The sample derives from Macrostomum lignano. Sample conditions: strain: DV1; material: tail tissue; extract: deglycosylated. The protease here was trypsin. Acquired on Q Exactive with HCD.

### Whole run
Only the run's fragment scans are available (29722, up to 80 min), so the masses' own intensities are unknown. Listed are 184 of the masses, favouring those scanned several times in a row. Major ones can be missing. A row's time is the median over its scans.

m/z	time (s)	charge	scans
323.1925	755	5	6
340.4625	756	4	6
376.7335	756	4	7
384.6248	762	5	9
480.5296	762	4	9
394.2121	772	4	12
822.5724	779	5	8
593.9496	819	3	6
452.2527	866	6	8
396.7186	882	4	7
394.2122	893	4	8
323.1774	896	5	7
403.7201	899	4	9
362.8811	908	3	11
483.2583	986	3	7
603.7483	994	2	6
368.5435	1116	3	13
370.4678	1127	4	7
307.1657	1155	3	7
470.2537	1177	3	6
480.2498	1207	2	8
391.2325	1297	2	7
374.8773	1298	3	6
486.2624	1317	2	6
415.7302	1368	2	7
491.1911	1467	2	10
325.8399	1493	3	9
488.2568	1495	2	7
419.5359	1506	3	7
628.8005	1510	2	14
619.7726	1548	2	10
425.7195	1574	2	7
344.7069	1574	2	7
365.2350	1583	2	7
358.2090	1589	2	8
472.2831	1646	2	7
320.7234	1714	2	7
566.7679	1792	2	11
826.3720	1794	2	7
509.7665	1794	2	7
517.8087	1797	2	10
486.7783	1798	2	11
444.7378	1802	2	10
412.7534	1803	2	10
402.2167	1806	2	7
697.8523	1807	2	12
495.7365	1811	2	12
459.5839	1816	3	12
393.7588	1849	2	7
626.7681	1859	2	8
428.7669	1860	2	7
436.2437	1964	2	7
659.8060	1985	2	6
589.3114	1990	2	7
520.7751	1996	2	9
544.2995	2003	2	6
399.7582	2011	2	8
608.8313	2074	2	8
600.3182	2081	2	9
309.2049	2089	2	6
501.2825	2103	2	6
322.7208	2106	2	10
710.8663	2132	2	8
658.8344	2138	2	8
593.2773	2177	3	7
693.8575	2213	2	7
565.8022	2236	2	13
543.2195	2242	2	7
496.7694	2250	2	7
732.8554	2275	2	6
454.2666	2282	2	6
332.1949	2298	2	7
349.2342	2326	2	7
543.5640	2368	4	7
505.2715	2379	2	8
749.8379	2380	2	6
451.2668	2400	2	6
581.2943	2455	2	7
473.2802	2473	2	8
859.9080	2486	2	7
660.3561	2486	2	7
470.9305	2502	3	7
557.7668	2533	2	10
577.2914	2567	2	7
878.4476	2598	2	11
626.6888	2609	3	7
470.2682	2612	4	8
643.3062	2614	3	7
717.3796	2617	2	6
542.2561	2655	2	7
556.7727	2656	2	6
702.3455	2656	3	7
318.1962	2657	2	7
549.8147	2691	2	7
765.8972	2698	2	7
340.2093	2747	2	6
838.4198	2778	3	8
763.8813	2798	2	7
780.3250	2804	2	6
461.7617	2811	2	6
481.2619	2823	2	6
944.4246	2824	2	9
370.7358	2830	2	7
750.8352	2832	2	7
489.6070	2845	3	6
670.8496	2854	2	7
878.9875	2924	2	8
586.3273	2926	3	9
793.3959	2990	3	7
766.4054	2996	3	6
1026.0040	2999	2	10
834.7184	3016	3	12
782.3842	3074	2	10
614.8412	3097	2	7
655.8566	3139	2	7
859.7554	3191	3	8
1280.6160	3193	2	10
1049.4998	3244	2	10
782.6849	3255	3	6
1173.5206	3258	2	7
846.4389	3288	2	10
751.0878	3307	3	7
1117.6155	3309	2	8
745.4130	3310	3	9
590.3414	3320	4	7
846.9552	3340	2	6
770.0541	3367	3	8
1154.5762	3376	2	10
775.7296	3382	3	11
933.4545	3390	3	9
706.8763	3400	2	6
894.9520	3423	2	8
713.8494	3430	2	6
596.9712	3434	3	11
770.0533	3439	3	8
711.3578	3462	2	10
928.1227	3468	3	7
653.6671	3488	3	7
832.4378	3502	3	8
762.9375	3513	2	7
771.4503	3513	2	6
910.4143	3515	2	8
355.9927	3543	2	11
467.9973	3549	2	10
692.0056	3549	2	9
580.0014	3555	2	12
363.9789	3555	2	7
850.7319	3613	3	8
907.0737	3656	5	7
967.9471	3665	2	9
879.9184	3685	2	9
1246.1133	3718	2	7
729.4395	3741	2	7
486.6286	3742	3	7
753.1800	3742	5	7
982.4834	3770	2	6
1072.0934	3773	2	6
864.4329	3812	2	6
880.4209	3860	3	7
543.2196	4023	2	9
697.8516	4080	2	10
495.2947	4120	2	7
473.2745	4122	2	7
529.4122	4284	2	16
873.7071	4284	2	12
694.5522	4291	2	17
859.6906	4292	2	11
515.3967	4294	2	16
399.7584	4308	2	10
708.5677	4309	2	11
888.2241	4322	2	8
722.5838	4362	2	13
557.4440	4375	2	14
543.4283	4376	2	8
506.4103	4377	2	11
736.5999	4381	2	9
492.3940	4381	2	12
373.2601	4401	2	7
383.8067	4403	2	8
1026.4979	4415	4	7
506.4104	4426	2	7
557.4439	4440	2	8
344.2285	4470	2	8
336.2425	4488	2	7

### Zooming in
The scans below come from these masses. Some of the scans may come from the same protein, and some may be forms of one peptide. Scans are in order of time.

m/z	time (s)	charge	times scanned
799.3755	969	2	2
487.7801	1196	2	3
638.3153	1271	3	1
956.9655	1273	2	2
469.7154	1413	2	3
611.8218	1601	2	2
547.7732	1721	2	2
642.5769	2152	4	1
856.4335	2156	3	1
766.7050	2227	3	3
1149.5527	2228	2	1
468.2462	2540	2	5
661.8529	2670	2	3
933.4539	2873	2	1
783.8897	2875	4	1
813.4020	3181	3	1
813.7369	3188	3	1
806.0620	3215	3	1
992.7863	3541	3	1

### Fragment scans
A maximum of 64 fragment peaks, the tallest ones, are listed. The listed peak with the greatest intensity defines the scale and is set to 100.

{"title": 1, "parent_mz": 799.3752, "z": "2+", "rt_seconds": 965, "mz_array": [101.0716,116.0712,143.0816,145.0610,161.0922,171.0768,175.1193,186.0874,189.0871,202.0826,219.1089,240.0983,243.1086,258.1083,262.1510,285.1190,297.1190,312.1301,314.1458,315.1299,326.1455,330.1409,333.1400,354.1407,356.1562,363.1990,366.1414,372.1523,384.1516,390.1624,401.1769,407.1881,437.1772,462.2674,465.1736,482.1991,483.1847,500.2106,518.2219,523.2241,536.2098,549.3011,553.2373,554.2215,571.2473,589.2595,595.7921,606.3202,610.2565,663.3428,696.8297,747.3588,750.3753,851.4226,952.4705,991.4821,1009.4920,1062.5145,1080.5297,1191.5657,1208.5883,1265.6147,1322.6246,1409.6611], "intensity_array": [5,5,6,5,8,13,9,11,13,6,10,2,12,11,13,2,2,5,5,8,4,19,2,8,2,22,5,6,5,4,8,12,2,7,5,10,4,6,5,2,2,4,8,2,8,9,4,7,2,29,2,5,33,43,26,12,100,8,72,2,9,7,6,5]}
Proposed peptide: STSGGQAGTTSGGSVTSR - 99%
Protein: IF rod domain-containing protein (BOX15_Mlig002432g2, A0A267DRI3)
Labelled peaks: 101.0716 (immonium Q); 145.0610 (internal SG); 161.0922 (a2); 171.0768 (b2-H2O); 175.1193 (y1); 186.0874 (internal GQ); 189.0871 (b2); 202.0826 (internal SGG); 243.1086 (internal GGQ); 258.1083 (b3-H2O); 262.1510 (y2); 314.1458 (internal GGQA); 315.1299 (b4-H2O); 330.1409 (internal SGGQ); 333.1400 (b4); 363.1990 (y3); 372.1523 (b5-H2O); 390.1624 (b5); 462.2674 (y4); 500.2106 (b6-H2O); 518.2219 (b6); 549.3011 (y5); 571.2473 (b7-H2O); 589.2595 (b7); 595.7921 (y13-H2O 2+); 606.3202 (y6); 663.3428 (y7); 750.3753 (y8); 851.4226 (y9); 952.4705 (y10); 991.4821 (y11-H2O); 1009.4920 (y11); 1062.5145 (y12-H2O); 1080.5297 (y12); 1191.5657 (y13-NH3); 1208.5883 (y13); 1265.6147 (y14); 1322.6246 (y15); 1409.6611 (y16)

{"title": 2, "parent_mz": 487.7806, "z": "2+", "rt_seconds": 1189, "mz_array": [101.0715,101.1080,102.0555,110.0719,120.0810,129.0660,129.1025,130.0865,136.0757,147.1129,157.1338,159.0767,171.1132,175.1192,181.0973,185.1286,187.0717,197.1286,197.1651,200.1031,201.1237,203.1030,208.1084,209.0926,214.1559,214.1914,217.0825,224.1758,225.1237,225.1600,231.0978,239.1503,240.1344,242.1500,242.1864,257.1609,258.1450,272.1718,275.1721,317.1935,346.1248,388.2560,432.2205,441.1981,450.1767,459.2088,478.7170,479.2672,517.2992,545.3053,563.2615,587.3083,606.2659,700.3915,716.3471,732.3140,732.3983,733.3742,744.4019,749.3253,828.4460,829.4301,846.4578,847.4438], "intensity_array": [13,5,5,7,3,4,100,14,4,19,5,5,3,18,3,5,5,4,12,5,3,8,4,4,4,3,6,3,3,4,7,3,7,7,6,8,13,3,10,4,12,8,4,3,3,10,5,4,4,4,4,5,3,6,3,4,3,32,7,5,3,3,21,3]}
Proposed peptide: KLSEELQK - 99%
Protein: IF rod domain-containing protein (BOX15_Mlig002432g2, A0A267DRI3)
Labelled peaks: 101.0715 (immonium Q); 101.1080 (a1); 102.0555 (immonium E); 129.1025 (y1-H2O); 130.0865 (y1-NH3); 147.1129 (y1); 214.1914 (a2); 224.1758 (b2-H2O); 225.1600 (b2-NH3); 242.1864 (b2); 257.1609 (y2-H2O); 258.1450 (y2-NH3); 275.1721 (y2); 346.1248 (internal SEE); 388.2560 (y3); 459.2088 (internal LSEE); 479.2672 (parent-NH3 2+); 517.2992 (y4); 587.3083 (b5); 700.3915 (b6); 716.3471 (y6-NH3); 733.3742 (y6); 828.4460 (b7); 829.4301 (y7-NH3); 846.4578 (y7)

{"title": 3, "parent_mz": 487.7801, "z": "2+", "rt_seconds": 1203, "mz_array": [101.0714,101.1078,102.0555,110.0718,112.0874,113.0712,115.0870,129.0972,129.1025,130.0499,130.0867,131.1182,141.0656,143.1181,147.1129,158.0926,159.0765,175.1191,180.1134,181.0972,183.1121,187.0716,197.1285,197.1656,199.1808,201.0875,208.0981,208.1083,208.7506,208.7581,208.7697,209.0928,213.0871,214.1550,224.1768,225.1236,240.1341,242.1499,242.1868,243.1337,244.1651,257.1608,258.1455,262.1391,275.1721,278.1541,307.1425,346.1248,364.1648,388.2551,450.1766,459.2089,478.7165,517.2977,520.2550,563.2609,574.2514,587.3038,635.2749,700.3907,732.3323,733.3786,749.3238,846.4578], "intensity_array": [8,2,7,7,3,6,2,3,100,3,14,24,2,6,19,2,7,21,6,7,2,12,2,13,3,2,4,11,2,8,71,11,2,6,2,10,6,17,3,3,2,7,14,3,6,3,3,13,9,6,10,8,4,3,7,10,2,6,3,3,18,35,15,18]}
The same precursor as scan 2 and at about the same time. Recurring here: that scan's b5, b6, y1, y2, y3, y4, y6 and y7.
Proposed peptide: KLSEELQK - 99%
Protein: IF rod domain-containing protein (BOX15_Mlig002432g2, A0A267DRI3)
Labelled peaks: 101.0714 (immonium Q); 101.1078 (a1); 102.0555 (immonium E); 129.1025 (y1-H2O); 130.0867 (y1-NH3); 147.1129 (y1); 224.1768 (b2-H2O); 242.1868 (b2); 257.1608 (y2-H2O); 258.1455 (y2-NH3); 275.1721 (y2); 346.1248 (internal SEE); 388.2551 (y3); 459.2089 (internal LSEE); 517.2977 (y4); 587.3038 (b5); 700.3907 (b6); 733.3786 (y6); 846.4578 (y7)

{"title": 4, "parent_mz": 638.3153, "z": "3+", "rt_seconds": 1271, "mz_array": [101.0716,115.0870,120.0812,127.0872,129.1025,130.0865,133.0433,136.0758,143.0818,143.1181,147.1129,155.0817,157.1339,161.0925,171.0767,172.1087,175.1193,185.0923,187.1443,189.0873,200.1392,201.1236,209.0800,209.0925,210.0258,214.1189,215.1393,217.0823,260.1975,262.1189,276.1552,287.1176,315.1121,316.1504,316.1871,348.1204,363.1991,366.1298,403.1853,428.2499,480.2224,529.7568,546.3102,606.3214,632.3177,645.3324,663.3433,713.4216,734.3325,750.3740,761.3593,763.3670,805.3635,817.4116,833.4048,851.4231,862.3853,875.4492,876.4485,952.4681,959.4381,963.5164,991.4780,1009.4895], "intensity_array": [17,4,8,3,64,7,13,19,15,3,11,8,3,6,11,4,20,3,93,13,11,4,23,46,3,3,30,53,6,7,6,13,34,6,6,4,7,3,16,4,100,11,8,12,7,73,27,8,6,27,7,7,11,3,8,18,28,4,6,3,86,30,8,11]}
Compared with scan 1, this peptide measures about 315.19 Da heavier. The peaks in common include that scan's y1, y3, y6, y7, y8, y9, y10 and y11. Moved by the same mass: that scan's b6 to 833.4048 (b9 here).
Proposed peptide: TITSTSGGQAGTTSGGSVTSR - 99%
Protein: IF rod domain-containing protein (BOX15_Mlig002432g2, A0A267DRI3)
Labelled peaks: 101.0716 (immonium Q); 175.1193 (y1); 187.1443 (a2); 215.1393 (b2); 316.1871 (b3); 363.1991 (y3); 606.3214 (y6); 645.3324 (y7-H2O); 663.3433 (y7); 750.3740 (y8); 833.4048 (b9); 851.4231 (y9); 952.4681 (y10); 991.4780 (y11-H2O); 1009.4895 (y11)

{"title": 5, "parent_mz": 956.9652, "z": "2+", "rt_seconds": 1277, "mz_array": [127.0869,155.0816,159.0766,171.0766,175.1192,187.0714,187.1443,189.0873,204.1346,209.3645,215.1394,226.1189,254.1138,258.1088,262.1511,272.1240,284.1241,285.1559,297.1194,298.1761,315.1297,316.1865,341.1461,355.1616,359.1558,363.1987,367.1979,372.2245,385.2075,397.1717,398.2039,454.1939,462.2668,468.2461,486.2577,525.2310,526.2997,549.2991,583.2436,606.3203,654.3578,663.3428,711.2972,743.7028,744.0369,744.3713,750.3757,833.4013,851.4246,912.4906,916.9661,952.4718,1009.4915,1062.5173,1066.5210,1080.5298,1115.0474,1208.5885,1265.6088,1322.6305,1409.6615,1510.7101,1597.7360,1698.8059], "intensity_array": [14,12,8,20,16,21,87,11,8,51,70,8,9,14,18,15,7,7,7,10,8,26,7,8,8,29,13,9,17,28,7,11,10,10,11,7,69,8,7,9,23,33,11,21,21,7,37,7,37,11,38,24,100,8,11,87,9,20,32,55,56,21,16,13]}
The same neutral mass as scan 4, in a different charge state and at about the same time. The peaks in common include scan 4's y1, y3, y6, y7, y8, y9, y10 and y11.
Proposed peptide: TITSTSGGQAGTTSGGSVTSR - 99%
Protein: IF rod domain-containing protein (BOX15_Mlig002432g2, A0A267DRI3)
Labelled peaks: 159.0766 (internal GT); 171.0766 (internal TS-H2O); 175.1192 (y1); 187.1443 (a2); 189.0873 (internal TS); 215.1394 (b2); 262.1511 (y2); 298.1761 (b3-H2O); 316.1865 (b3); 363.1987 (y3); 385.2075 (b4-H2O); 462.2668 (y4); 486.2577 (b5-H2O); 549.2991 (y5); 606.3203 (y6); 663.3428 (y7); 750.3757 (y8); 833.4013 (b9); 851.4246 (y9); 952.4718 (y10); 1009.4915 (y11); 1080.5298 (y12); 1208.5885 (y13); 1265.6088 (y14); 1322.6305 (y15); 1409.6615 (y16); 1510.7101 (y17); 1597.7360 (y18)

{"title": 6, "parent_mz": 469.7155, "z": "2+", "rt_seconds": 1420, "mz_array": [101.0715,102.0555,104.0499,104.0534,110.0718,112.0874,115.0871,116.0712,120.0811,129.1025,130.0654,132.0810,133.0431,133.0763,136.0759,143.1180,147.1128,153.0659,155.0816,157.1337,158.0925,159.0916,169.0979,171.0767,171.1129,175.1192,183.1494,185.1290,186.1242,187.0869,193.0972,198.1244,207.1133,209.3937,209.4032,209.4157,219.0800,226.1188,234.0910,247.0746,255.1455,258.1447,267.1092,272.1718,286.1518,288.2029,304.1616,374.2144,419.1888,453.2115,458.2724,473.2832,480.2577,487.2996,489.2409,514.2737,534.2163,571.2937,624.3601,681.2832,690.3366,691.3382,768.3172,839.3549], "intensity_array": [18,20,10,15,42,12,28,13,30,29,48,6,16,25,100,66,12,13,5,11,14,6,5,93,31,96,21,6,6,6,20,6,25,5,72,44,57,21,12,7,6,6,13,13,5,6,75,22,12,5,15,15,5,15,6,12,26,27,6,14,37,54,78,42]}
Proposed peptide: VASFDDER - 99%
Protein: IF rod domain-containing protein (BOX15_Mlig002432g2, A0A267DRI3)
Labelled peaks: 102.0555 (immonium E); 112.0874 (immonium R-NH3); 120.0811 (immonium F); 143.1180 (a2); 158.0925 (y1-NH3); 171.1129 (b2); 175.1192 (y1); 258.1447 (b3); 286.1518 (y2-H2O); 304.1616 (y2); 419.1888 (y3); 534.2163 (y4); 681.2832 (y5); 768.3172 (y6); 839.3549 (y7)

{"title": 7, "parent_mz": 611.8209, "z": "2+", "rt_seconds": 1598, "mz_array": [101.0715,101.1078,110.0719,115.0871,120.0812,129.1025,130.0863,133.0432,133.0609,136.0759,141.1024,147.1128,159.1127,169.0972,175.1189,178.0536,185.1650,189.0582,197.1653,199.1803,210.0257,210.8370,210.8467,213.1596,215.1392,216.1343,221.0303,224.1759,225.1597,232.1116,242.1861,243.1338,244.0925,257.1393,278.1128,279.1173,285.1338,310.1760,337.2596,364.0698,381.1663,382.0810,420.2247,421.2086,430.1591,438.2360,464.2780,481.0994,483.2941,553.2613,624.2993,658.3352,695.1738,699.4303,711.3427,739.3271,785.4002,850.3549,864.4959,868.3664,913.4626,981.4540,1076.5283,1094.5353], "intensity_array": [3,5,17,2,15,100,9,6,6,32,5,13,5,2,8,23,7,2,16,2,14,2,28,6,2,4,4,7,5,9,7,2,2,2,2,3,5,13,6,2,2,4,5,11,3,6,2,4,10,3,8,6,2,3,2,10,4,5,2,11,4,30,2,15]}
Proposed peptide: KLLEDADQYK - 99%
Protein: IF rod domain-containing protein (BOX15_Mlig002432g2, A0A267DRI3)
Labelled peaks: 101.0715 (immonium Q); 101.1078 (a1); 129.1025 (y1-H2O); 130.0863 (y1-NH3); 136.0759 (immonium Y); 147.1128 (y1); 224.1759 (b2-H2O); 225.1597 (b2-NH3); 242.1861 (b2); 310.1760 (y2); 337.2596 (b3-H2O); 420.2247 (y3-H2O); 421.2086 (y3-NH3); 430.1591 (internal DADQ); 438.2360 (y3); 553.2613 (y4); 624.2993 (y5); 739.3271 (y6); 785.4002 (b7); 850.3549 (y7-H2O); 868.3664 (y7); 913.4626 (b8); 981.4540 (y8); 1076.5283 (b9); 1094.5353 (y9)

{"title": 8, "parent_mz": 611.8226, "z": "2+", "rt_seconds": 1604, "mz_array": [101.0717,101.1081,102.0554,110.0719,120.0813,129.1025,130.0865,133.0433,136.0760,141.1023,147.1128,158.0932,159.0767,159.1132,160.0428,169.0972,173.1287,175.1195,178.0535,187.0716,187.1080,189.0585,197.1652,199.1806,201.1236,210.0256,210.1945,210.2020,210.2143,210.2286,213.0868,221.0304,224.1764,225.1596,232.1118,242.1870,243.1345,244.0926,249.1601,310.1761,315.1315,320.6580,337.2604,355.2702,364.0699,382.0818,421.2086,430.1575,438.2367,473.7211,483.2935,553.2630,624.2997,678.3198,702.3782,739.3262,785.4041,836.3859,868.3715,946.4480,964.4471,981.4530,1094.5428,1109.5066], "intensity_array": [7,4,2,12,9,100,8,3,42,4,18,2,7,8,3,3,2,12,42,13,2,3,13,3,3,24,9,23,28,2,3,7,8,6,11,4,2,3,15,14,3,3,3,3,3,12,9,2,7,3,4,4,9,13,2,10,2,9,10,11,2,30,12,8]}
The same precursor as scan 7 and at about the same time. Shared peaks include that scan's y2, y3, y4, y5, y6, y7, y8 and y9.
Proposed peptide: KLLEDADQYK - 99%
Protein: IF rod domain-containing protein (BOX15_Mlig002432g2, A0A267DRI3)
Labelled peaks: 101.0717 (immonium Q); 101.1081 (a1); 102.0554 (immonium E); 129.1025 (y1-H2O); 130.0865 (y1-NH3); 136.0760 (immonium Y); 147.1128 (y1); 224.1764 (b2-H2O); 225.1596 (b2-NH3); 242.1870 (b2); 310.1761 (y2); 315.1315 (internal ADQ); 337.2604 (b3-H2O); 355.2702 (b3); 421.2086 (y3-NH3); 430.1575 (internal DADQ); 438.2367 (y3); 553.2630 (y4); 624.2997 (y5); 739.3262 (y6); 785.4041 (b7); 868.3715 (y7); 981.4530 (y8); 1094.5428 (y9)

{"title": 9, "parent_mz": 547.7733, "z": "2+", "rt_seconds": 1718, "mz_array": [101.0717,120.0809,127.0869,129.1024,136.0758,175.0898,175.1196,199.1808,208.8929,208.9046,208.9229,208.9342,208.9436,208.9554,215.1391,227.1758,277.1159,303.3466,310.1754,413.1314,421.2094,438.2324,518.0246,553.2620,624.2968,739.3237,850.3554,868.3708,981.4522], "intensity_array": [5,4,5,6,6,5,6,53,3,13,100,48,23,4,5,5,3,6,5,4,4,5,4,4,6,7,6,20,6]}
Against scan 7, this peptide measures about 128.10 Da lighter. Recurring here: scan 7's y2, y3, y4, y5, y6, y7 and y8.
Proposed peptide: LLEDADQYK - 99%
Protein: IF rod domain-containing protein (BOX15_Mlig002432g2, A0A267DRI3)
Labelled peaks: 101.0717 (immonium Q); 129.1024 (y1-H2O); 136.0758 (immonium Y); 199.1808 (a2); 227.1758 (b2); 310.1754 (y2); 421.2094 (y3-NH3); 438.2324 (y3); 553.2620 (y4); 624.2968 (y5); 739.3237 (y6); 850.3554 (y7-H2O); 868.3708 (y7); 981.4522 (y8)

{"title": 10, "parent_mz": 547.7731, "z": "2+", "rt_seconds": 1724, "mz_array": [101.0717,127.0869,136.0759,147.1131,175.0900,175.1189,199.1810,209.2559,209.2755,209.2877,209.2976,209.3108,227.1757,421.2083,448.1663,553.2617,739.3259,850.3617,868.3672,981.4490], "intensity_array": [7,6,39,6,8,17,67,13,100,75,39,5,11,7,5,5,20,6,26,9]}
The same precursor as scan 9 and at about the same time. Shared peaks include scan 9's b2, y4, y6, y7 and y8.
Proposed peptide: LLEDADQYK - 99%
Protein: IF rod domain-containing protein (BOX15_Mlig002432g2, A0A267DRI3)
Labelled peaks: 101.0717 (immonium Q); 136.0759 (immonium Y); 147.1131 (y1); 199.1810 (a2); 227.1757 (b2); 421.2083 (y3-NH3); 553.2617 (y4); 739.3259 (y6); 850.3617 (y7-H2O); 868.3672 (y7); 981.4490 (y8)

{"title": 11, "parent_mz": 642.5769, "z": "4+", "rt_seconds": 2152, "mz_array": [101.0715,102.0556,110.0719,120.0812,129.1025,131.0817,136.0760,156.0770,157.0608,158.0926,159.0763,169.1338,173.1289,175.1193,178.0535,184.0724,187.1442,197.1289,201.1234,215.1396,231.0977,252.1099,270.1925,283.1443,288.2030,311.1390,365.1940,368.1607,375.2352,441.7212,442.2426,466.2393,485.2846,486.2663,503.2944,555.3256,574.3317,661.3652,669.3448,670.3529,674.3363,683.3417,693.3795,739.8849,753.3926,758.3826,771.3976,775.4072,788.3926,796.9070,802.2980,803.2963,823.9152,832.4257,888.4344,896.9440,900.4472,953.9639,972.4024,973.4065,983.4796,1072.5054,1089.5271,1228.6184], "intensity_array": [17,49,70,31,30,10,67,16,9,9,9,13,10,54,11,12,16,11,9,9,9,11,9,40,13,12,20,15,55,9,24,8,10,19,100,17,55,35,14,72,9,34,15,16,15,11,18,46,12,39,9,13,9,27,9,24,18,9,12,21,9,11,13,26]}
Proposed peptide: LRGDLDTETLNHINAENSAQSLR - 99%
Protein: IF rod domain-containing protein (BOX15_Mlig002432g2, A0A267DRI3)
Labelled peaks: 101.0715 (immonium Q); 102.0556 (immonium E); 110.0719 (immonium H); 131.0817 (internal SA-CO); 158.0926 (y1-NH3); 159.0763 (internal SA); 173.1289 (internal SL-CO); 175.1193 (y1); 187.1442 (internal TL-CO); 197.1289 (internal TL-H2O); 201.1234 (internal SL); 215.1396 (internal TL); 231.0977 (internal TE); 252.1099 (internal NH); 270.1925 (b2); 288.2030 (y2); 365.1940 (internal LNH); 375.2352 (y3); 441.7212 (b8-H2O 2+); 442.2426 (b4); 466.2393 (internal TLNH); 485.2846 (y4-H2O); 486.2663 (y4-NH3); 503.2944 (y4); 555.3256 (b5); 574.3317 (y5); 661.3652 (y6); 670.3529 (b6); 674.3363 (b12-H2O 2+); 683.3417 (b12 2+); 739.8849 (b13 2+); 753.3926 (b7-H2O); 758.3826 (y7-NH3); 771.3976 (b7); 775.4072 (y7); 788.3926 (b14-NH3 2+); 796.9070 (b14 2+); 823.9152 (b15-NH3 2+); 832.4257 (b15 2+); 888.4344 (b16-NH3 2+); 896.9440 (b16 2+); 900.4472 (b8); 953.9639 (b17 2+); 983.4796 (b9-H2O); 1072.5054 (y10-NH3); 1089.5271 (y10); 1228.6184 (b11)

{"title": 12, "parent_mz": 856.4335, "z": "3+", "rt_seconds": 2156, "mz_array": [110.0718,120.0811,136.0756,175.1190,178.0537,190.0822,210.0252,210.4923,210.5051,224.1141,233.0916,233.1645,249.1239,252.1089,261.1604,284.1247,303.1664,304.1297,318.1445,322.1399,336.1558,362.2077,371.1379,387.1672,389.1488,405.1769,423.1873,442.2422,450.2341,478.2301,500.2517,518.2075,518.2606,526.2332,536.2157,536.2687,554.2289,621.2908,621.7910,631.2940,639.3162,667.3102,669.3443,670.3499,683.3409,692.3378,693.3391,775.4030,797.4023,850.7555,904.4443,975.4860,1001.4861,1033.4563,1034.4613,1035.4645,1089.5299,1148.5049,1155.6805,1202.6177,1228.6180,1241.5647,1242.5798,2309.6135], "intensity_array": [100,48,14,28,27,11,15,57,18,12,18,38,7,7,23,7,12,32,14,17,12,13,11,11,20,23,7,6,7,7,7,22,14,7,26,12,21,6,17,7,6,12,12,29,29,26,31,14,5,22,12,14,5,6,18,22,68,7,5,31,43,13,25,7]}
Same neutral mass as scan 11, in a different charge state and at about the same time. The peaks in common include scan 11's b4, b6, b11, b12 2+, y1, y7 and y10.
Proposed peptide: LRGDLDTETLNHINAENSAQSLR - 90%
Protein: IF rod domain-containing protein (BOX15_Mlig002432g2, A0A267DRI3)
Labelled peaks: 110.0718 (immonium H); 175.1190 (y1); 442.2422 (b4); 536.2687 (y10-H2O 2+); 670.3499 (b6); 683.3409 (b12 2+); 775.4030 (y7); 850.7555 (parent-NH3 3+); 904.4443 (y8); 975.4860 (y9); 1001.4861 (b9); 1089.5299 (y10); 1202.6177 (y11); 1228.6180 (b11)

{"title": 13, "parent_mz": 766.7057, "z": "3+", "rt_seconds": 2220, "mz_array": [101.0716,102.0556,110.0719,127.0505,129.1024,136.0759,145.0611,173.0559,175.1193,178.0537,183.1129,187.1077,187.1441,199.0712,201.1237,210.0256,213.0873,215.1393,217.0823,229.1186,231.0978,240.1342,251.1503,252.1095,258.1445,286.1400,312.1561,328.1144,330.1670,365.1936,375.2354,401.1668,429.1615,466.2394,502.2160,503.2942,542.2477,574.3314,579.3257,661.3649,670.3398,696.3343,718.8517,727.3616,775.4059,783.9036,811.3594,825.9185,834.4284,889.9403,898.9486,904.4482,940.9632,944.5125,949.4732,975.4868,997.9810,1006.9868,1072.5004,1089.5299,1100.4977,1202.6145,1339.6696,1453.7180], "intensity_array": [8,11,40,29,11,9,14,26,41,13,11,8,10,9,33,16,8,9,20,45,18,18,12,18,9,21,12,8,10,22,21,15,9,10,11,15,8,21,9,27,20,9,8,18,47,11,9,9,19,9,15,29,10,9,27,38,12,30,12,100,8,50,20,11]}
Against scan 11, the neutral mass is about 269.18 Da lighter. Shared peaks include that scan's y1, y3, y4, y5, y6, y7 and y10. Moved by the same mass: that scan's b4 to 173.0559 (b2 here), b5 to 286.1400 (b3 here), b6 to 401.1668 (b4 here), b7 to 502.2160 (b5 here).
Proposed peptide: GDLDTETLNHINAENSAQSLR - 99%
Protein: IF rod domain-containing protein (BOX15_Mlig002432g2, A0A267DRI3)
Labelled peaks: 101.0716 (immonium Q); 102.0556 (immonium E); 110.0719 (immonium H); 145.0611 (a2); 173.0559 (b2); 175.1193 (y1); 183.1129 (internal SL-H2O); 187.1441 (internal TL-CO); 199.0712 (internal DT-H2O); 201.1237 (internal SL); 213.0873 (internal TE-H2O); 215.1393 (internal TL); 217.0823 (internal DT); 229.1186 (internal DL); 231.0978 (internal TE); 251.1503 (internal HI); 252.1095 (internal NH); 258.1445 (a3); 286.1400 (b3); 312.1561 (internal LDT-H2O); 330.1670 (internal LDT); 365.1936 (internal LNH); 375.2354 (y3); 401.1668 (b4); 466.2394 (internal TLNH); 502.2160 (b5); 503.2942 (y4); 574.3314 (y5); 661.3649 (y6); 670.3398 (y12 2+); 718.8517 (y13-NH3 2+); 727.3616 (y13 2+); 775.4059 (y7); 783.9036 (y14 2+); 825.9185 (y15-NH3 2+); 834.4284 (y15 2+); 889.9403 (y16-H2O 2+); 898.9486 (y16 2+); 904.4482 (y8); 940.9632 (y17-NH3 2+); 949.4732 (y17 2+); 975.4868 (y9); 997.9810 (y18-H2O 2+); 1006.9868 (y18 2+); 1072.5004 (y10-NH3); 1089.5299 (y10); 1202.6145 (y11); 1339.6696 (y12); 1453.7180 (y13)

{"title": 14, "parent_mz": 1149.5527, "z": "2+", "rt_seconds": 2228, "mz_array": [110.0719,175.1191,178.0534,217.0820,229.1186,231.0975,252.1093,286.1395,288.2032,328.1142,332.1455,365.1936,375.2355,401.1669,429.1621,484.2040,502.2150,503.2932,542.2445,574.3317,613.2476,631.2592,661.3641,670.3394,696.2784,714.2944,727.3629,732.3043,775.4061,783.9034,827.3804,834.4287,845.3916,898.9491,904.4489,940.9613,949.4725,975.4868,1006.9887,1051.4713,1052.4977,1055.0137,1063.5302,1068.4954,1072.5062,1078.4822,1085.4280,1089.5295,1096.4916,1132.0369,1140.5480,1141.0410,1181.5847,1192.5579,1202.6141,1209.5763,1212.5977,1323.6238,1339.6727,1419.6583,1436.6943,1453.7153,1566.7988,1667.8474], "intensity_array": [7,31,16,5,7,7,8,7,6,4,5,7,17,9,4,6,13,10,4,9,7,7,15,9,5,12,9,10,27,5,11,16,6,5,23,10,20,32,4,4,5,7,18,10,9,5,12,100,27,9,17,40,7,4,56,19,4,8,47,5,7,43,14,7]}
The same neutral mass as scan 13, at another charge and at about the same time. The peaks in common include scan 13's y12 2+, y13, y13 2+, y14 2+, y15 2+, y16 2+, y17 2+ and y18 2+.
Proposed peptide: GDLDTETLNHINAENSAQSLR - 99%
Protein: IF rod domain-containing protein (BOX15_Mlig002432g2, A0A267DRI3)
Labelled peaks: 110.0719 (immonium H); 175.1191 (y1); 217.0820 (internal DT); 229.1186 (internal DL); 231.0975 (internal TE); 252.1093 (internal NH); 286.1395 (b3); 288.2032 (y2); 332.1455 (internal TET); 365.1936 (internal LNH); 375.2355 (y3); 401.1669 (b4); 484.2040 (b5-H2O); 502.2150 (b5); 503.2932 (y4); 574.3317 (y5); 613.2476 (b6-H2O); 631.2592 (b6); 661.3641 (y6); 670.3394 (y12 2+); 714.2944 (b7-H2O); 727.3629 (y13 2+); 732.3043 (b7); 775.4061 (y7); 783.9034 (y14 2+); 827.3804 (b8-H2O); 834.4287 (y15 2+); 845.3916 (b8); 898.9491 (y16 2+); 904.4489 (y8); 940.9613 (y17-NH3 2+); 949.4725 (y17 2+); 975.4868 (y9); 1006.9887 (y18 2+); 1055.0137 (y19-NH3 2+); 1063.5302 (y19 2+); 1068.4954 (a10); 1072.5062 (y10-NH3); 1078.4822 (b10-H2O); 1089.5295 (y10); 1096.4916 (b10); 1140.5480 (parent-H2O 2+); 1141.0410 (parent-NH3 2+); 1181.5847 (a11); 1192.5579 (b11-NH3); 1202.6141 (y11); 1209.5763 (b11); 1323.6238 (b12); 1339.6727 (y12); 1436.6943 (y13-NH3); 1453.7153 (y13); 1566.7988 (y14); 1667.8474 (y15)

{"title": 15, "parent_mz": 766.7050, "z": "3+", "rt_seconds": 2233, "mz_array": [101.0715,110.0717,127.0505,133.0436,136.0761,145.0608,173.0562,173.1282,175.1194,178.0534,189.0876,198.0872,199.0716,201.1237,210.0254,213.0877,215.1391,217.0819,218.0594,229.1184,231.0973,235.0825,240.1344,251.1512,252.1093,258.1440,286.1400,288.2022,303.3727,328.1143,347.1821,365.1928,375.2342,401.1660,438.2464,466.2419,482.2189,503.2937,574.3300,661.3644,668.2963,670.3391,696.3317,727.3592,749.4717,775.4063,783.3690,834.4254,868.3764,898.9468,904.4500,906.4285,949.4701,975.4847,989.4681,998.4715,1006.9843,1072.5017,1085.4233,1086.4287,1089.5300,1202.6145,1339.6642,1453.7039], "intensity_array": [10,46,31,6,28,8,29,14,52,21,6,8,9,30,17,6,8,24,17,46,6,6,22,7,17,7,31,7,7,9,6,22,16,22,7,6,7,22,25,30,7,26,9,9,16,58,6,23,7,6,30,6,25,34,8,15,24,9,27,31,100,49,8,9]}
The same precursor as scan 13 and at about the same time. The peaks in common include scan 13's y12, y12 2+, y13, y13 2+, y15 2+, y16 2+, y17 2+ and y18 2+.
Proposed peptide: GDLDTETLNHINAENSAQSLR - 99%
Protein: IF rod domain-containing protein (BOX15_Mlig002432g2, A0A267DRI3)
Labelled peaks: 101.0715 (immonium Q); 110.0717 (immonium H); 145.0608 (a2); 173.0562 (b2); 173.1282 (internal SL-CO); 175.1194 (y1); 189.0876 (internal DT-CO); 199.0716 (internal DT-H2O); 201.1237 (internal SL); 213.0877 (internal TE-H2O); 215.1391 (internal TL); 217.0819 (internal DT); 229.1184 (internal DL); 231.0973 (internal TE); 251.1512 (internal HI); 252.1093 (internal NH); 258.1440 (a3); 286.1400 (b3); 288.2022 (y2); 365.1928 (internal LNH); 375.2342 (y3); 401.1660 (b4); 466.2419 (internal TLNH); 503.2937 (y4); 574.3300 (y5); 661.3644 (y6); 670.3391 (y12 2+); 727.3592 (y13 2+); 775.4063 (y7); 834.4254 (y15 2+); 898.9468 (y16 2+); 904.4500 (y8); 949.4701 (y17 2+); 975.4847 (y9); 998.4715 (y18-NH3 2+); 1006.9843 (y18 2+); 1072.5017 (y10-NH3); 1089.5300 (y10); 1202.6145 (y11); 1339.6642 (y12); 1453.7039 (y13)

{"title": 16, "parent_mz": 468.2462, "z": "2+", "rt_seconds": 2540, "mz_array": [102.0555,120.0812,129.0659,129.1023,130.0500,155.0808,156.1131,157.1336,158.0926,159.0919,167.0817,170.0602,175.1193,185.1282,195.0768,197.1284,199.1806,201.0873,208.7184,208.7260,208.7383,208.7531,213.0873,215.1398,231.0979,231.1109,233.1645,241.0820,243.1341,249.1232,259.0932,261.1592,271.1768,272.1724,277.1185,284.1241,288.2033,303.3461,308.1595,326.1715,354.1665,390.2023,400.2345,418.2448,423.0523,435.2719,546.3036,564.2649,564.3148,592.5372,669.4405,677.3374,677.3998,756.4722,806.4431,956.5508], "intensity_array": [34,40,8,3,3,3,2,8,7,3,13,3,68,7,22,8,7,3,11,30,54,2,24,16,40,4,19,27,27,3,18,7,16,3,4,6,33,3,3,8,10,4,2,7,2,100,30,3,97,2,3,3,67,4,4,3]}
Proposed peptide: EELEFLR - 99%
Protein: IF rod domain-containing protein (BOX15_Mlig002432g2, A0A267DRI3)
Labelled peaks: 102.0555 (a1); 120.0812 (immonium F); 158.0926 (y1-NH3); 175.1193 (y1); 215.1398 (internal EL-CO); 231.0979 (a2); 233.1645 (internal FL-CO); 241.0820 (b2-H2O); 243.1341 (internal EL); 249.1232 (internal EF-CO); 259.0932 (b2); 261.1592 (internal FL); 271.1768 (y2-NH3); 277.1185 (internal EF); 288.2033 (y2); 354.1665 (b3-H2O); 390.2023 (internal LEF); 418.2448 (y3-NH3); 435.2719 (y3); 546.3036 (y4-H2O); 564.3148 (y4); 677.3998 (y5); 806.4431 (y6)

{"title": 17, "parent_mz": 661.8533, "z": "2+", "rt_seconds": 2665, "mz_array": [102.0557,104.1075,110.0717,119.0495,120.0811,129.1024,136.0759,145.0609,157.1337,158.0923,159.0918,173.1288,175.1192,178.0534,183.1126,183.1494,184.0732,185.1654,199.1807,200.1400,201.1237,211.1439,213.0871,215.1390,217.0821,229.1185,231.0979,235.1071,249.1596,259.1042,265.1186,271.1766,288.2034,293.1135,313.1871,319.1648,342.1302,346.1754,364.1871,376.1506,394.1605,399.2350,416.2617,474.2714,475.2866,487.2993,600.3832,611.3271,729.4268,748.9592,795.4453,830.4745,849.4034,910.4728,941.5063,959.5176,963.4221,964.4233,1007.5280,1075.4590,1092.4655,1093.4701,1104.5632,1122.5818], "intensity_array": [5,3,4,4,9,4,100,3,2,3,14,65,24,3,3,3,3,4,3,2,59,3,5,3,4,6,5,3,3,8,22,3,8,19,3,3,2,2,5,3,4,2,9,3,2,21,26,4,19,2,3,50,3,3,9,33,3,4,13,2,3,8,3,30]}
Proposed peptide: SLYETELAQLR - 99%
Protein: IF rod domain-containing protein (BOX15_Mlig002432g2, A0A267DRI3)
Labelled peaks: 102.0557 (immonium E); 136.0759 (immonium Y); 158.0923 (y1-NH3); 173.1288 (a2); 175.1192 (y1); 183.1126 (b2-H2O); 201.1237 (b2); 213.0871 (internal ET-H2O); 231.0979 (internal ET); 265.1186 (internal YE-CO); 271.1766 (y2-NH3); 288.2034 (y2); 293.1135 (internal YE); 313.1871 (internal LAQ); 346.1754 (b3-H2O); 364.1871 (b3); 376.1506 (internal YET-H2O); 394.1605 (internal YET); 399.2350 (y3-NH3); 416.2617 (y3); 487.2993 (y4); 600.3832 (y5); 729.4268 (y6); 830.4745 (y7); 941.5063 (y8-H2O); 959.5176 (y8); 1104.5632 (y9-H2O); 1122.5818 (y9)

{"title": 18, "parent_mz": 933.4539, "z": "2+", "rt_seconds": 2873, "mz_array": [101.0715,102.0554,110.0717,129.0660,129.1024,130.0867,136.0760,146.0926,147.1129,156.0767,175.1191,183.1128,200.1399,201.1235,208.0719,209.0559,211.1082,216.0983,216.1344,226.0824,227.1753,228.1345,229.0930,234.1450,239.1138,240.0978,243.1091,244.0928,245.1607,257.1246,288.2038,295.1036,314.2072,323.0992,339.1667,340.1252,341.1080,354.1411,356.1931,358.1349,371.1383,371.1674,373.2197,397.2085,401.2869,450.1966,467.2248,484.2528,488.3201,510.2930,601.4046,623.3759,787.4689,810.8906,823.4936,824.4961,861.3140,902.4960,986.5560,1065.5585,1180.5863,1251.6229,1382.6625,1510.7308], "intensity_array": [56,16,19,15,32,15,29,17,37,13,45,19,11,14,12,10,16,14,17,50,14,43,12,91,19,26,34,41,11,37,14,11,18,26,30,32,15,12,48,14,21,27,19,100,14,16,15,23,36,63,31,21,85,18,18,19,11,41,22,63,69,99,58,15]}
Proposed peptide: LNQQMADYDGEISLLR - 99%
Protein: IF rod domain-containing protein (BOX15_Mlig002432g2, A0A267DRI3)
Labelled peaks: 101.0715 (immonium Q); 102.0554 (immonium E); 136.0760 (immonium Y); 175.1191 (y1); 183.1128 (internal IS-H2O); 200.1399 (a2); 201.1235 (internal IS); 211.1082 (b2-NH3); 227.1753 (internal LL); 228.1345 (b2); 243.1091 (internal NQ); 257.1246 (internal QQ); 288.2038 (y2); 314.2072 (internal ISL); 339.1667 (b3-NH3); 356.1931 (b3); 371.1674 (internal NQQ); 401.2869 (y3); 467.2248 (b4-NH3); 484.2528 (b4); 488.3201 (y4); 601.4046 (y5); 787.4689 (y7); 810.8906 (y14-H2O 2+); 902.4960 (y8); 1065.5585 (y9); 1180.5863 (y10); 1251.6229 (y11); 1382.6625 (y12); 1510.7308 (y13)

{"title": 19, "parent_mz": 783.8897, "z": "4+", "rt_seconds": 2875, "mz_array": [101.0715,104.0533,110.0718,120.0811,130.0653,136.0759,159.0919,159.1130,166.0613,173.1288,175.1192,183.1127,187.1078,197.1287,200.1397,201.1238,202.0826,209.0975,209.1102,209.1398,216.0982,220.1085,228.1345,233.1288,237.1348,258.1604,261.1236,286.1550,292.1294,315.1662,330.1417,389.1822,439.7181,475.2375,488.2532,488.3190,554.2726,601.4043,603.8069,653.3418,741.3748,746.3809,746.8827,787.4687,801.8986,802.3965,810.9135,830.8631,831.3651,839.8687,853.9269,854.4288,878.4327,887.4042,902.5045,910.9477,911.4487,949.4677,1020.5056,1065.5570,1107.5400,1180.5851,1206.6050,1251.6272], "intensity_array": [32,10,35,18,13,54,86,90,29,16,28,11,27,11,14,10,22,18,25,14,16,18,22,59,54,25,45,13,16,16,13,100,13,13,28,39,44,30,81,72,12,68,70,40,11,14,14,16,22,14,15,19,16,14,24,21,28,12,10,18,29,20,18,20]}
Proposed peptide: VHANDRDTIDKLNQQMADYDGEISLLR isolated at M+2 - 90%
Protein: IF rod domain-containing protein (BOX15_Mlig002432g2, A0A267DRI3)
Labelled peaks: 101.0715 (immonium Q); 104.0533 (immonium M); 110.0718 (immonium H); 136.0759 (immonium Y); 175.1192 (y1); 209.1398 (a2); 237.1348 (b2); 488.3190 (y4); 601.4043 (y5); 741.3748 (y19 3+); 746.8827 (b13 2+); 787.4687 (y7); 801.8986 (b14-H2O 2+); 802.3965 (b14-NH3 2+); 810.9135 (b14 2+); 902.5045 (y8); 1065.5570 (y9); 1180.5851 (y10); 1251.6272 (y11)

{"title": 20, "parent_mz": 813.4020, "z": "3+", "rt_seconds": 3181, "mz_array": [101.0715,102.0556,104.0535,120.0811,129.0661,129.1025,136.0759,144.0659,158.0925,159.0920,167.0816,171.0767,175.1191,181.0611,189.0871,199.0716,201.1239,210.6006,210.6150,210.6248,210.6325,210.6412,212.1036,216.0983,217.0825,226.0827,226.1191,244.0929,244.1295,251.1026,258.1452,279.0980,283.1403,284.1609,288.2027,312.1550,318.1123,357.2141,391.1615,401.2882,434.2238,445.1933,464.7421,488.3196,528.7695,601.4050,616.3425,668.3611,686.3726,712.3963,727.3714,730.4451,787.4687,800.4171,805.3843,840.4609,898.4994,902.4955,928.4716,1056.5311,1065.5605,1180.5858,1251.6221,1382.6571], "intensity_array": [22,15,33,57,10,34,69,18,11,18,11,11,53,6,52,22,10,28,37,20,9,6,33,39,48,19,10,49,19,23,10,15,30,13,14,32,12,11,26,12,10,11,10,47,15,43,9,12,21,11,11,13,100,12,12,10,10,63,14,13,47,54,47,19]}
Relative to scan 18, this peptide measures about 572.29 Da heavier. Recurring here: scan 18's y4, y5, y7, y8, y9, y10, y11 and y12. Moved by the same mass: scan 18's b2 to 800.4171 (b7 here), b3 to 928.4716 (b8 here), b4 to 1056.5311 (b9 here).
Proposed peptide: DTIDKLNQQMADYDGEISLLR - 99%
Protein: IF rod domain-containing protein (BOX15_Mlig002432g2, A0A267DRI3)
Labelled peaks: 101.0715 (immonium Q); 102.0556 (immonium E); 104.0535 (immonium M); 136.0759 (immonium Y); 158.0925 (y1-NH3); 175.1191 (y1); 189.0871 (a2); 199.0716 (b2-H2O); 201.1239 (internal IS); 217.0825 (b2); 244.1295 (internal DK); 251.1026 (internal DY-CO); 279.0980 (internal DY); 288.2027 (y2); 312.1550 (b3-H2O); 318.1123 (internal MAD); 357.2141 (y6-NH3 2+); 401.2882 (y3); 445.1933 (b4); 464.7421 (b8 2+); 488.3196 (y4); 528.7695 (b9 2+); 601.4050 (y5); 668.3611 (b6-H2O); 686.3726 (b6); 730.4451 (y6); 787.4687 (y7); 800.4171 (b7); 902.4955 (y8); 928.4716 (b8); 1056.5311 (b9); 1065.5605 (y9); 1180.5858 (y10); 1251.6221 (y11); 1382.6571 (y12)

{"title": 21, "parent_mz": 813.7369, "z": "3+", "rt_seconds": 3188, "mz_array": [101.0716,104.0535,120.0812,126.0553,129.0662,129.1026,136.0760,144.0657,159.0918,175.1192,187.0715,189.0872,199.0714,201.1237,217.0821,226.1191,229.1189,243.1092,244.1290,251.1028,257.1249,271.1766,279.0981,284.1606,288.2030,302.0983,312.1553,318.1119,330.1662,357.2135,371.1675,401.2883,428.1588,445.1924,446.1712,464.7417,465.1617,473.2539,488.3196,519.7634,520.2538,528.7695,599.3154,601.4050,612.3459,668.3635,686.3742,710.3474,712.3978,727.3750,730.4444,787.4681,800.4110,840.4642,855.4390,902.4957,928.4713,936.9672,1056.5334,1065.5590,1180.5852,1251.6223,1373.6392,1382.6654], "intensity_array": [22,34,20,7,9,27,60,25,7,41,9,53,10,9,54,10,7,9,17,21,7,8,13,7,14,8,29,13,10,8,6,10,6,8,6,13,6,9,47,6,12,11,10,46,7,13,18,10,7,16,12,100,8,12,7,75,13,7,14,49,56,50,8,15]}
Proposed peptide: DTIDKLNQQMADYDGEISLLR isolated at M+1 - 99%
Protein: IF rod domain-containing protein (BOX15_Mlig002432g2, A0A267DRI3)
Labelled peaks: 101.0716 (immonium Q); 104.0535 (immonium M); 136.0760 (immonium Y); 175.1192 (y1); 187.0715 (internal AD); 189.0872 (a2); 199.0714 (b2-H2O); 201.1237 (internal IS); 217.0821 (b2); 229.1189 (internal ID); 243.1092 (internal NQ); 244.1290 (internal DK); 251.1028 (internal DY-CO); 257.1249 (internal QQ); 271.1766 (y2-NH3); 279.0981 (internal DY); 288.2030 (y2); 302.0983 (internal DGE); 312.1553 (b3-H2O); 318.1119 (internal MAD); 330.1662 (b3); 357.2135 (y6-NH3 2+); 371.1675 (internal NQQ); 401.2883 (y3); 445.1924 (b4); 446.1712 (internal QMAD); 464.7417 (b8 2+); 465.1617 (internal ADYD); 488.3196 (y4); 519.7634 (b9-H2O 2+); 520.2538 (b9-NH3 2+); 528.7695 (b9 2+); 601.4050 (y5); 668.3635 (b6-H2O); 686.3742 (b6); 730.4444 (y6); 787.4681 (y7); 800.4110 (b7); 902.4957 (y8); 928.4713 (b8); 1056.5334 (b9); 1065.5590 (y9); 1180.5852 (y10); 1251.6223 (y11); 1373.6392 (b12); 1382.6654 (y12)

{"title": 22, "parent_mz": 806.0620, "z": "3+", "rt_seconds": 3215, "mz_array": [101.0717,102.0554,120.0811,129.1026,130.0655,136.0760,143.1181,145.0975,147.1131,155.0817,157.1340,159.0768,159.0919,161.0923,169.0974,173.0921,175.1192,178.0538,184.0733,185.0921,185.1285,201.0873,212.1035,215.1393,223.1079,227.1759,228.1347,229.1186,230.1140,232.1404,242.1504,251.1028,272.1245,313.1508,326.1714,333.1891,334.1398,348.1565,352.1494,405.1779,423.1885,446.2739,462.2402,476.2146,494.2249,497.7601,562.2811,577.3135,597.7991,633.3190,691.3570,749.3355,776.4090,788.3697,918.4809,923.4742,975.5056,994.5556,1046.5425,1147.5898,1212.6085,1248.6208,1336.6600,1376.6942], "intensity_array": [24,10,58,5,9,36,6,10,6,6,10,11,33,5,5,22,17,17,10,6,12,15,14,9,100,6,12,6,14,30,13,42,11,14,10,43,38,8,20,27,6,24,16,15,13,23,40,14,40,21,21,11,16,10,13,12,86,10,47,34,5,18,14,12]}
Proposed peptide: SYTAASSELQQTTAGLNNMLTGR isolated at M+2 - 99%
Protein: IF rod domain-containing protein (BOX15_Mlig002432g2, A0A267DRI3)
Labelled peaks: 101.0717 (immonium Q); 102.0554 (immonium E); 136.0760 (immonium Y); 145.0975 (internal TA-CO); 155.0817 (internal TA-H2O); 159.0768 (internal AS); 173.0921 (internal TA); 175.1192 (y1); 212.1035 (internal QT-H2O); 215.1393 (internal LT); 223.1079 (a2); 228.1347 (internal LN); 230.1140 (internal QT); 232.1404 (y2); 242.1504 (internal LQ); 251.1028 (b2); 333.1891 (y3); 334.1398 (b3-H2O); 352.1494 (b3); 405.1779 (b4-H2O); 423.1885 (b4); 446.2739 (y4); 476.2146 (b5-H2O); 494.2249 (b5); 577.3135 (y5); 691.3570 (y6); 788.3697 (y7-NH3); 918.4809 (y8); 975.5056 (y9); 1046.5425 (y10); 1147.5898 (y11); 1376.6942 (y13)

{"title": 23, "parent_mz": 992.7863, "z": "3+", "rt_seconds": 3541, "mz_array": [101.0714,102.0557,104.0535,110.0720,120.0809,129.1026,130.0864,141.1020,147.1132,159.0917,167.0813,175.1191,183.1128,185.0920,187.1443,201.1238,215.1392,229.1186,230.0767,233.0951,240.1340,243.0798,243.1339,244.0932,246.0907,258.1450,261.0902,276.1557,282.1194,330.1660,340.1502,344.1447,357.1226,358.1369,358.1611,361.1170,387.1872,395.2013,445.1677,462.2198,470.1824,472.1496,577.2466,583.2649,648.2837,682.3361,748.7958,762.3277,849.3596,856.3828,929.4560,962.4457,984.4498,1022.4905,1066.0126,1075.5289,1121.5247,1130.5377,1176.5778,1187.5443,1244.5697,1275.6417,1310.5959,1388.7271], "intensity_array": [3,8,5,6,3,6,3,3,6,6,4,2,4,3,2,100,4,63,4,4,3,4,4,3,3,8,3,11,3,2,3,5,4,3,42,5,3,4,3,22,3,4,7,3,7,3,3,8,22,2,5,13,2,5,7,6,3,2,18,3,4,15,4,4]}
Proposed peptide: DLEMNDQSWGMGSHIVTLLSNADGEEK - 99%
Protein: a variant or close relative of IF rod domain-containing protein (BOX15_Mlig002432g2, A0A267DRI3)
Labelled peaks: 101.0714 (immonium Q); 102.0557 (immonium E); 104.0535 (immonium M); 110.0720 (immonium H); 129.1026 (y1-H2O); 130.0864 (y1-NH3); 147.1132 (y1); 159.0917 (immonium W); 187.1443 (internal TL-CO); 201.1238 (a2); 215.1392 (internal TL); 229.1186 (b2); 230.0767 (internal ND); 233.0951 (internal EM-CO); 243.0798 (internal EM-H2O); 243.1339 (internal LE); 244.0932 (internal DQ); 246.0907 (internal MN); 258.1450 (y2-H2O); 261.0902 (internal EM); 276.1557 (y2); 282.1194 (internal GSH); 330.1660 (a3); 340.1502 (b3-H2O); 358.1369 (internal NDQ); 358.1611 (b3); 361.1170 (internal MND); 387.1872 (y3-H2O); 395.2013 (internal GSHI); 445.1677 (internal NDQS); 462.2198 (y4); 577.2466 (y5); 648.2837 (y6); 762.3277 (y7); 849.3596 (y8); 929.4560 (y18 2+); 962.4457 (y9); 1022.4905 (y19 2+); 1066.0126 (y20 2+); 1075.5289 (y10); 1121.5247 (y21-NH3 2+); 1176.5778 (y11); 1187.5443 (y22 2+); 1244.5697 (y23 2+); 1275.6417 (y12); 1388.7271 (y13)

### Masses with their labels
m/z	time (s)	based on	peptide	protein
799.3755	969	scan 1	STSGGQAGTTSGGSVTSR	IF rod domain-containing protein (A0A267DRI3)
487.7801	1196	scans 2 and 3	KLSEELQK	IF rod domain-containing protein (A0A267DRI3)
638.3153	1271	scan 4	TITSTSGGQAGTTSGGSVTSR	IF rod domain-containing protein (A0A267DRI3)
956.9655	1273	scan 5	TITSTSGGQAGTTSGGSVTSR	IF rod domain-containing protein (A0A267DRI3)
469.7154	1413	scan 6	VASFDDER	IF rod domain-containing protein (A0A267DRI3)
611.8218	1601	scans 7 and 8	KLLEDADQYK	IF rod domain-containing protein (A0A267DRI3)
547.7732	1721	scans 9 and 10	LLEDADQYK	IF rod domain-containing protein (A0A267DRI3)
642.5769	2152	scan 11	LRGDLDTETLNHINAENSAQSLR	IF rod domain-containing protein (A0A267DRI3)
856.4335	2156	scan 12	LRGDLDTETLNHINAENSAQSLR	IF rod domain-containing protein (A0A267DRI3)
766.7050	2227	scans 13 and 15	GDLDTETLNHINAENSAQSLR	IF rod domain-containing protein (A0A267DRI3)
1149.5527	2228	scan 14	GDLDTETLNHINAENSAQSLR	IF rod domain-containing protein (A0A267DRI3)
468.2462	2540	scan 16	EELEFLR	IF rod domain-containing protein (A0A267DRI3)
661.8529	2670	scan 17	SLYETELAQLR	IF rod domain-containing protein (A0A267DRI3)
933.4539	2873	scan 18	LNQQMADYDGEISLLR	IF rod domain-containing protein (A0A267DRI3)
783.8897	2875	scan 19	VHANDRDTIDKLNQQMADYDGEISLLR isolated at M+2	IF rod domain-containing protein (A0A267DRI3)
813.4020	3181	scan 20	DTIDKLNQQMADYDGEISLLR	IF rod domain-containing protein (A0A267DRI3)
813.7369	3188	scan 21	DTIDKLNQQMADYDGEISLLR isolated at M+1	IF rod domain-containing protein (A0A267DRI3)
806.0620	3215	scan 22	SYTAASSELQQTTAGLNNMLTGR isolated at M+2	IF rod domain-containing protein (A0A267DRI3)
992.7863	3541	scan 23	DLEMNDQSWGMGSHIVTLLSNADGEEK	a variant or close relative of IF rod domain-containing protein (A0A267DRI3)

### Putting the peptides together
- Scans 1, 2, 3, 4, 5, 6, 7, 8, 9, 10, 11, 12, 13, 14, 15, 16, 17, 18, 19, 20, 21, 22 and 23: 15 peptides of IF rod domain-containing protein (BOX15_Mlig002432g2, A0A267DRI3) or of its close relatives.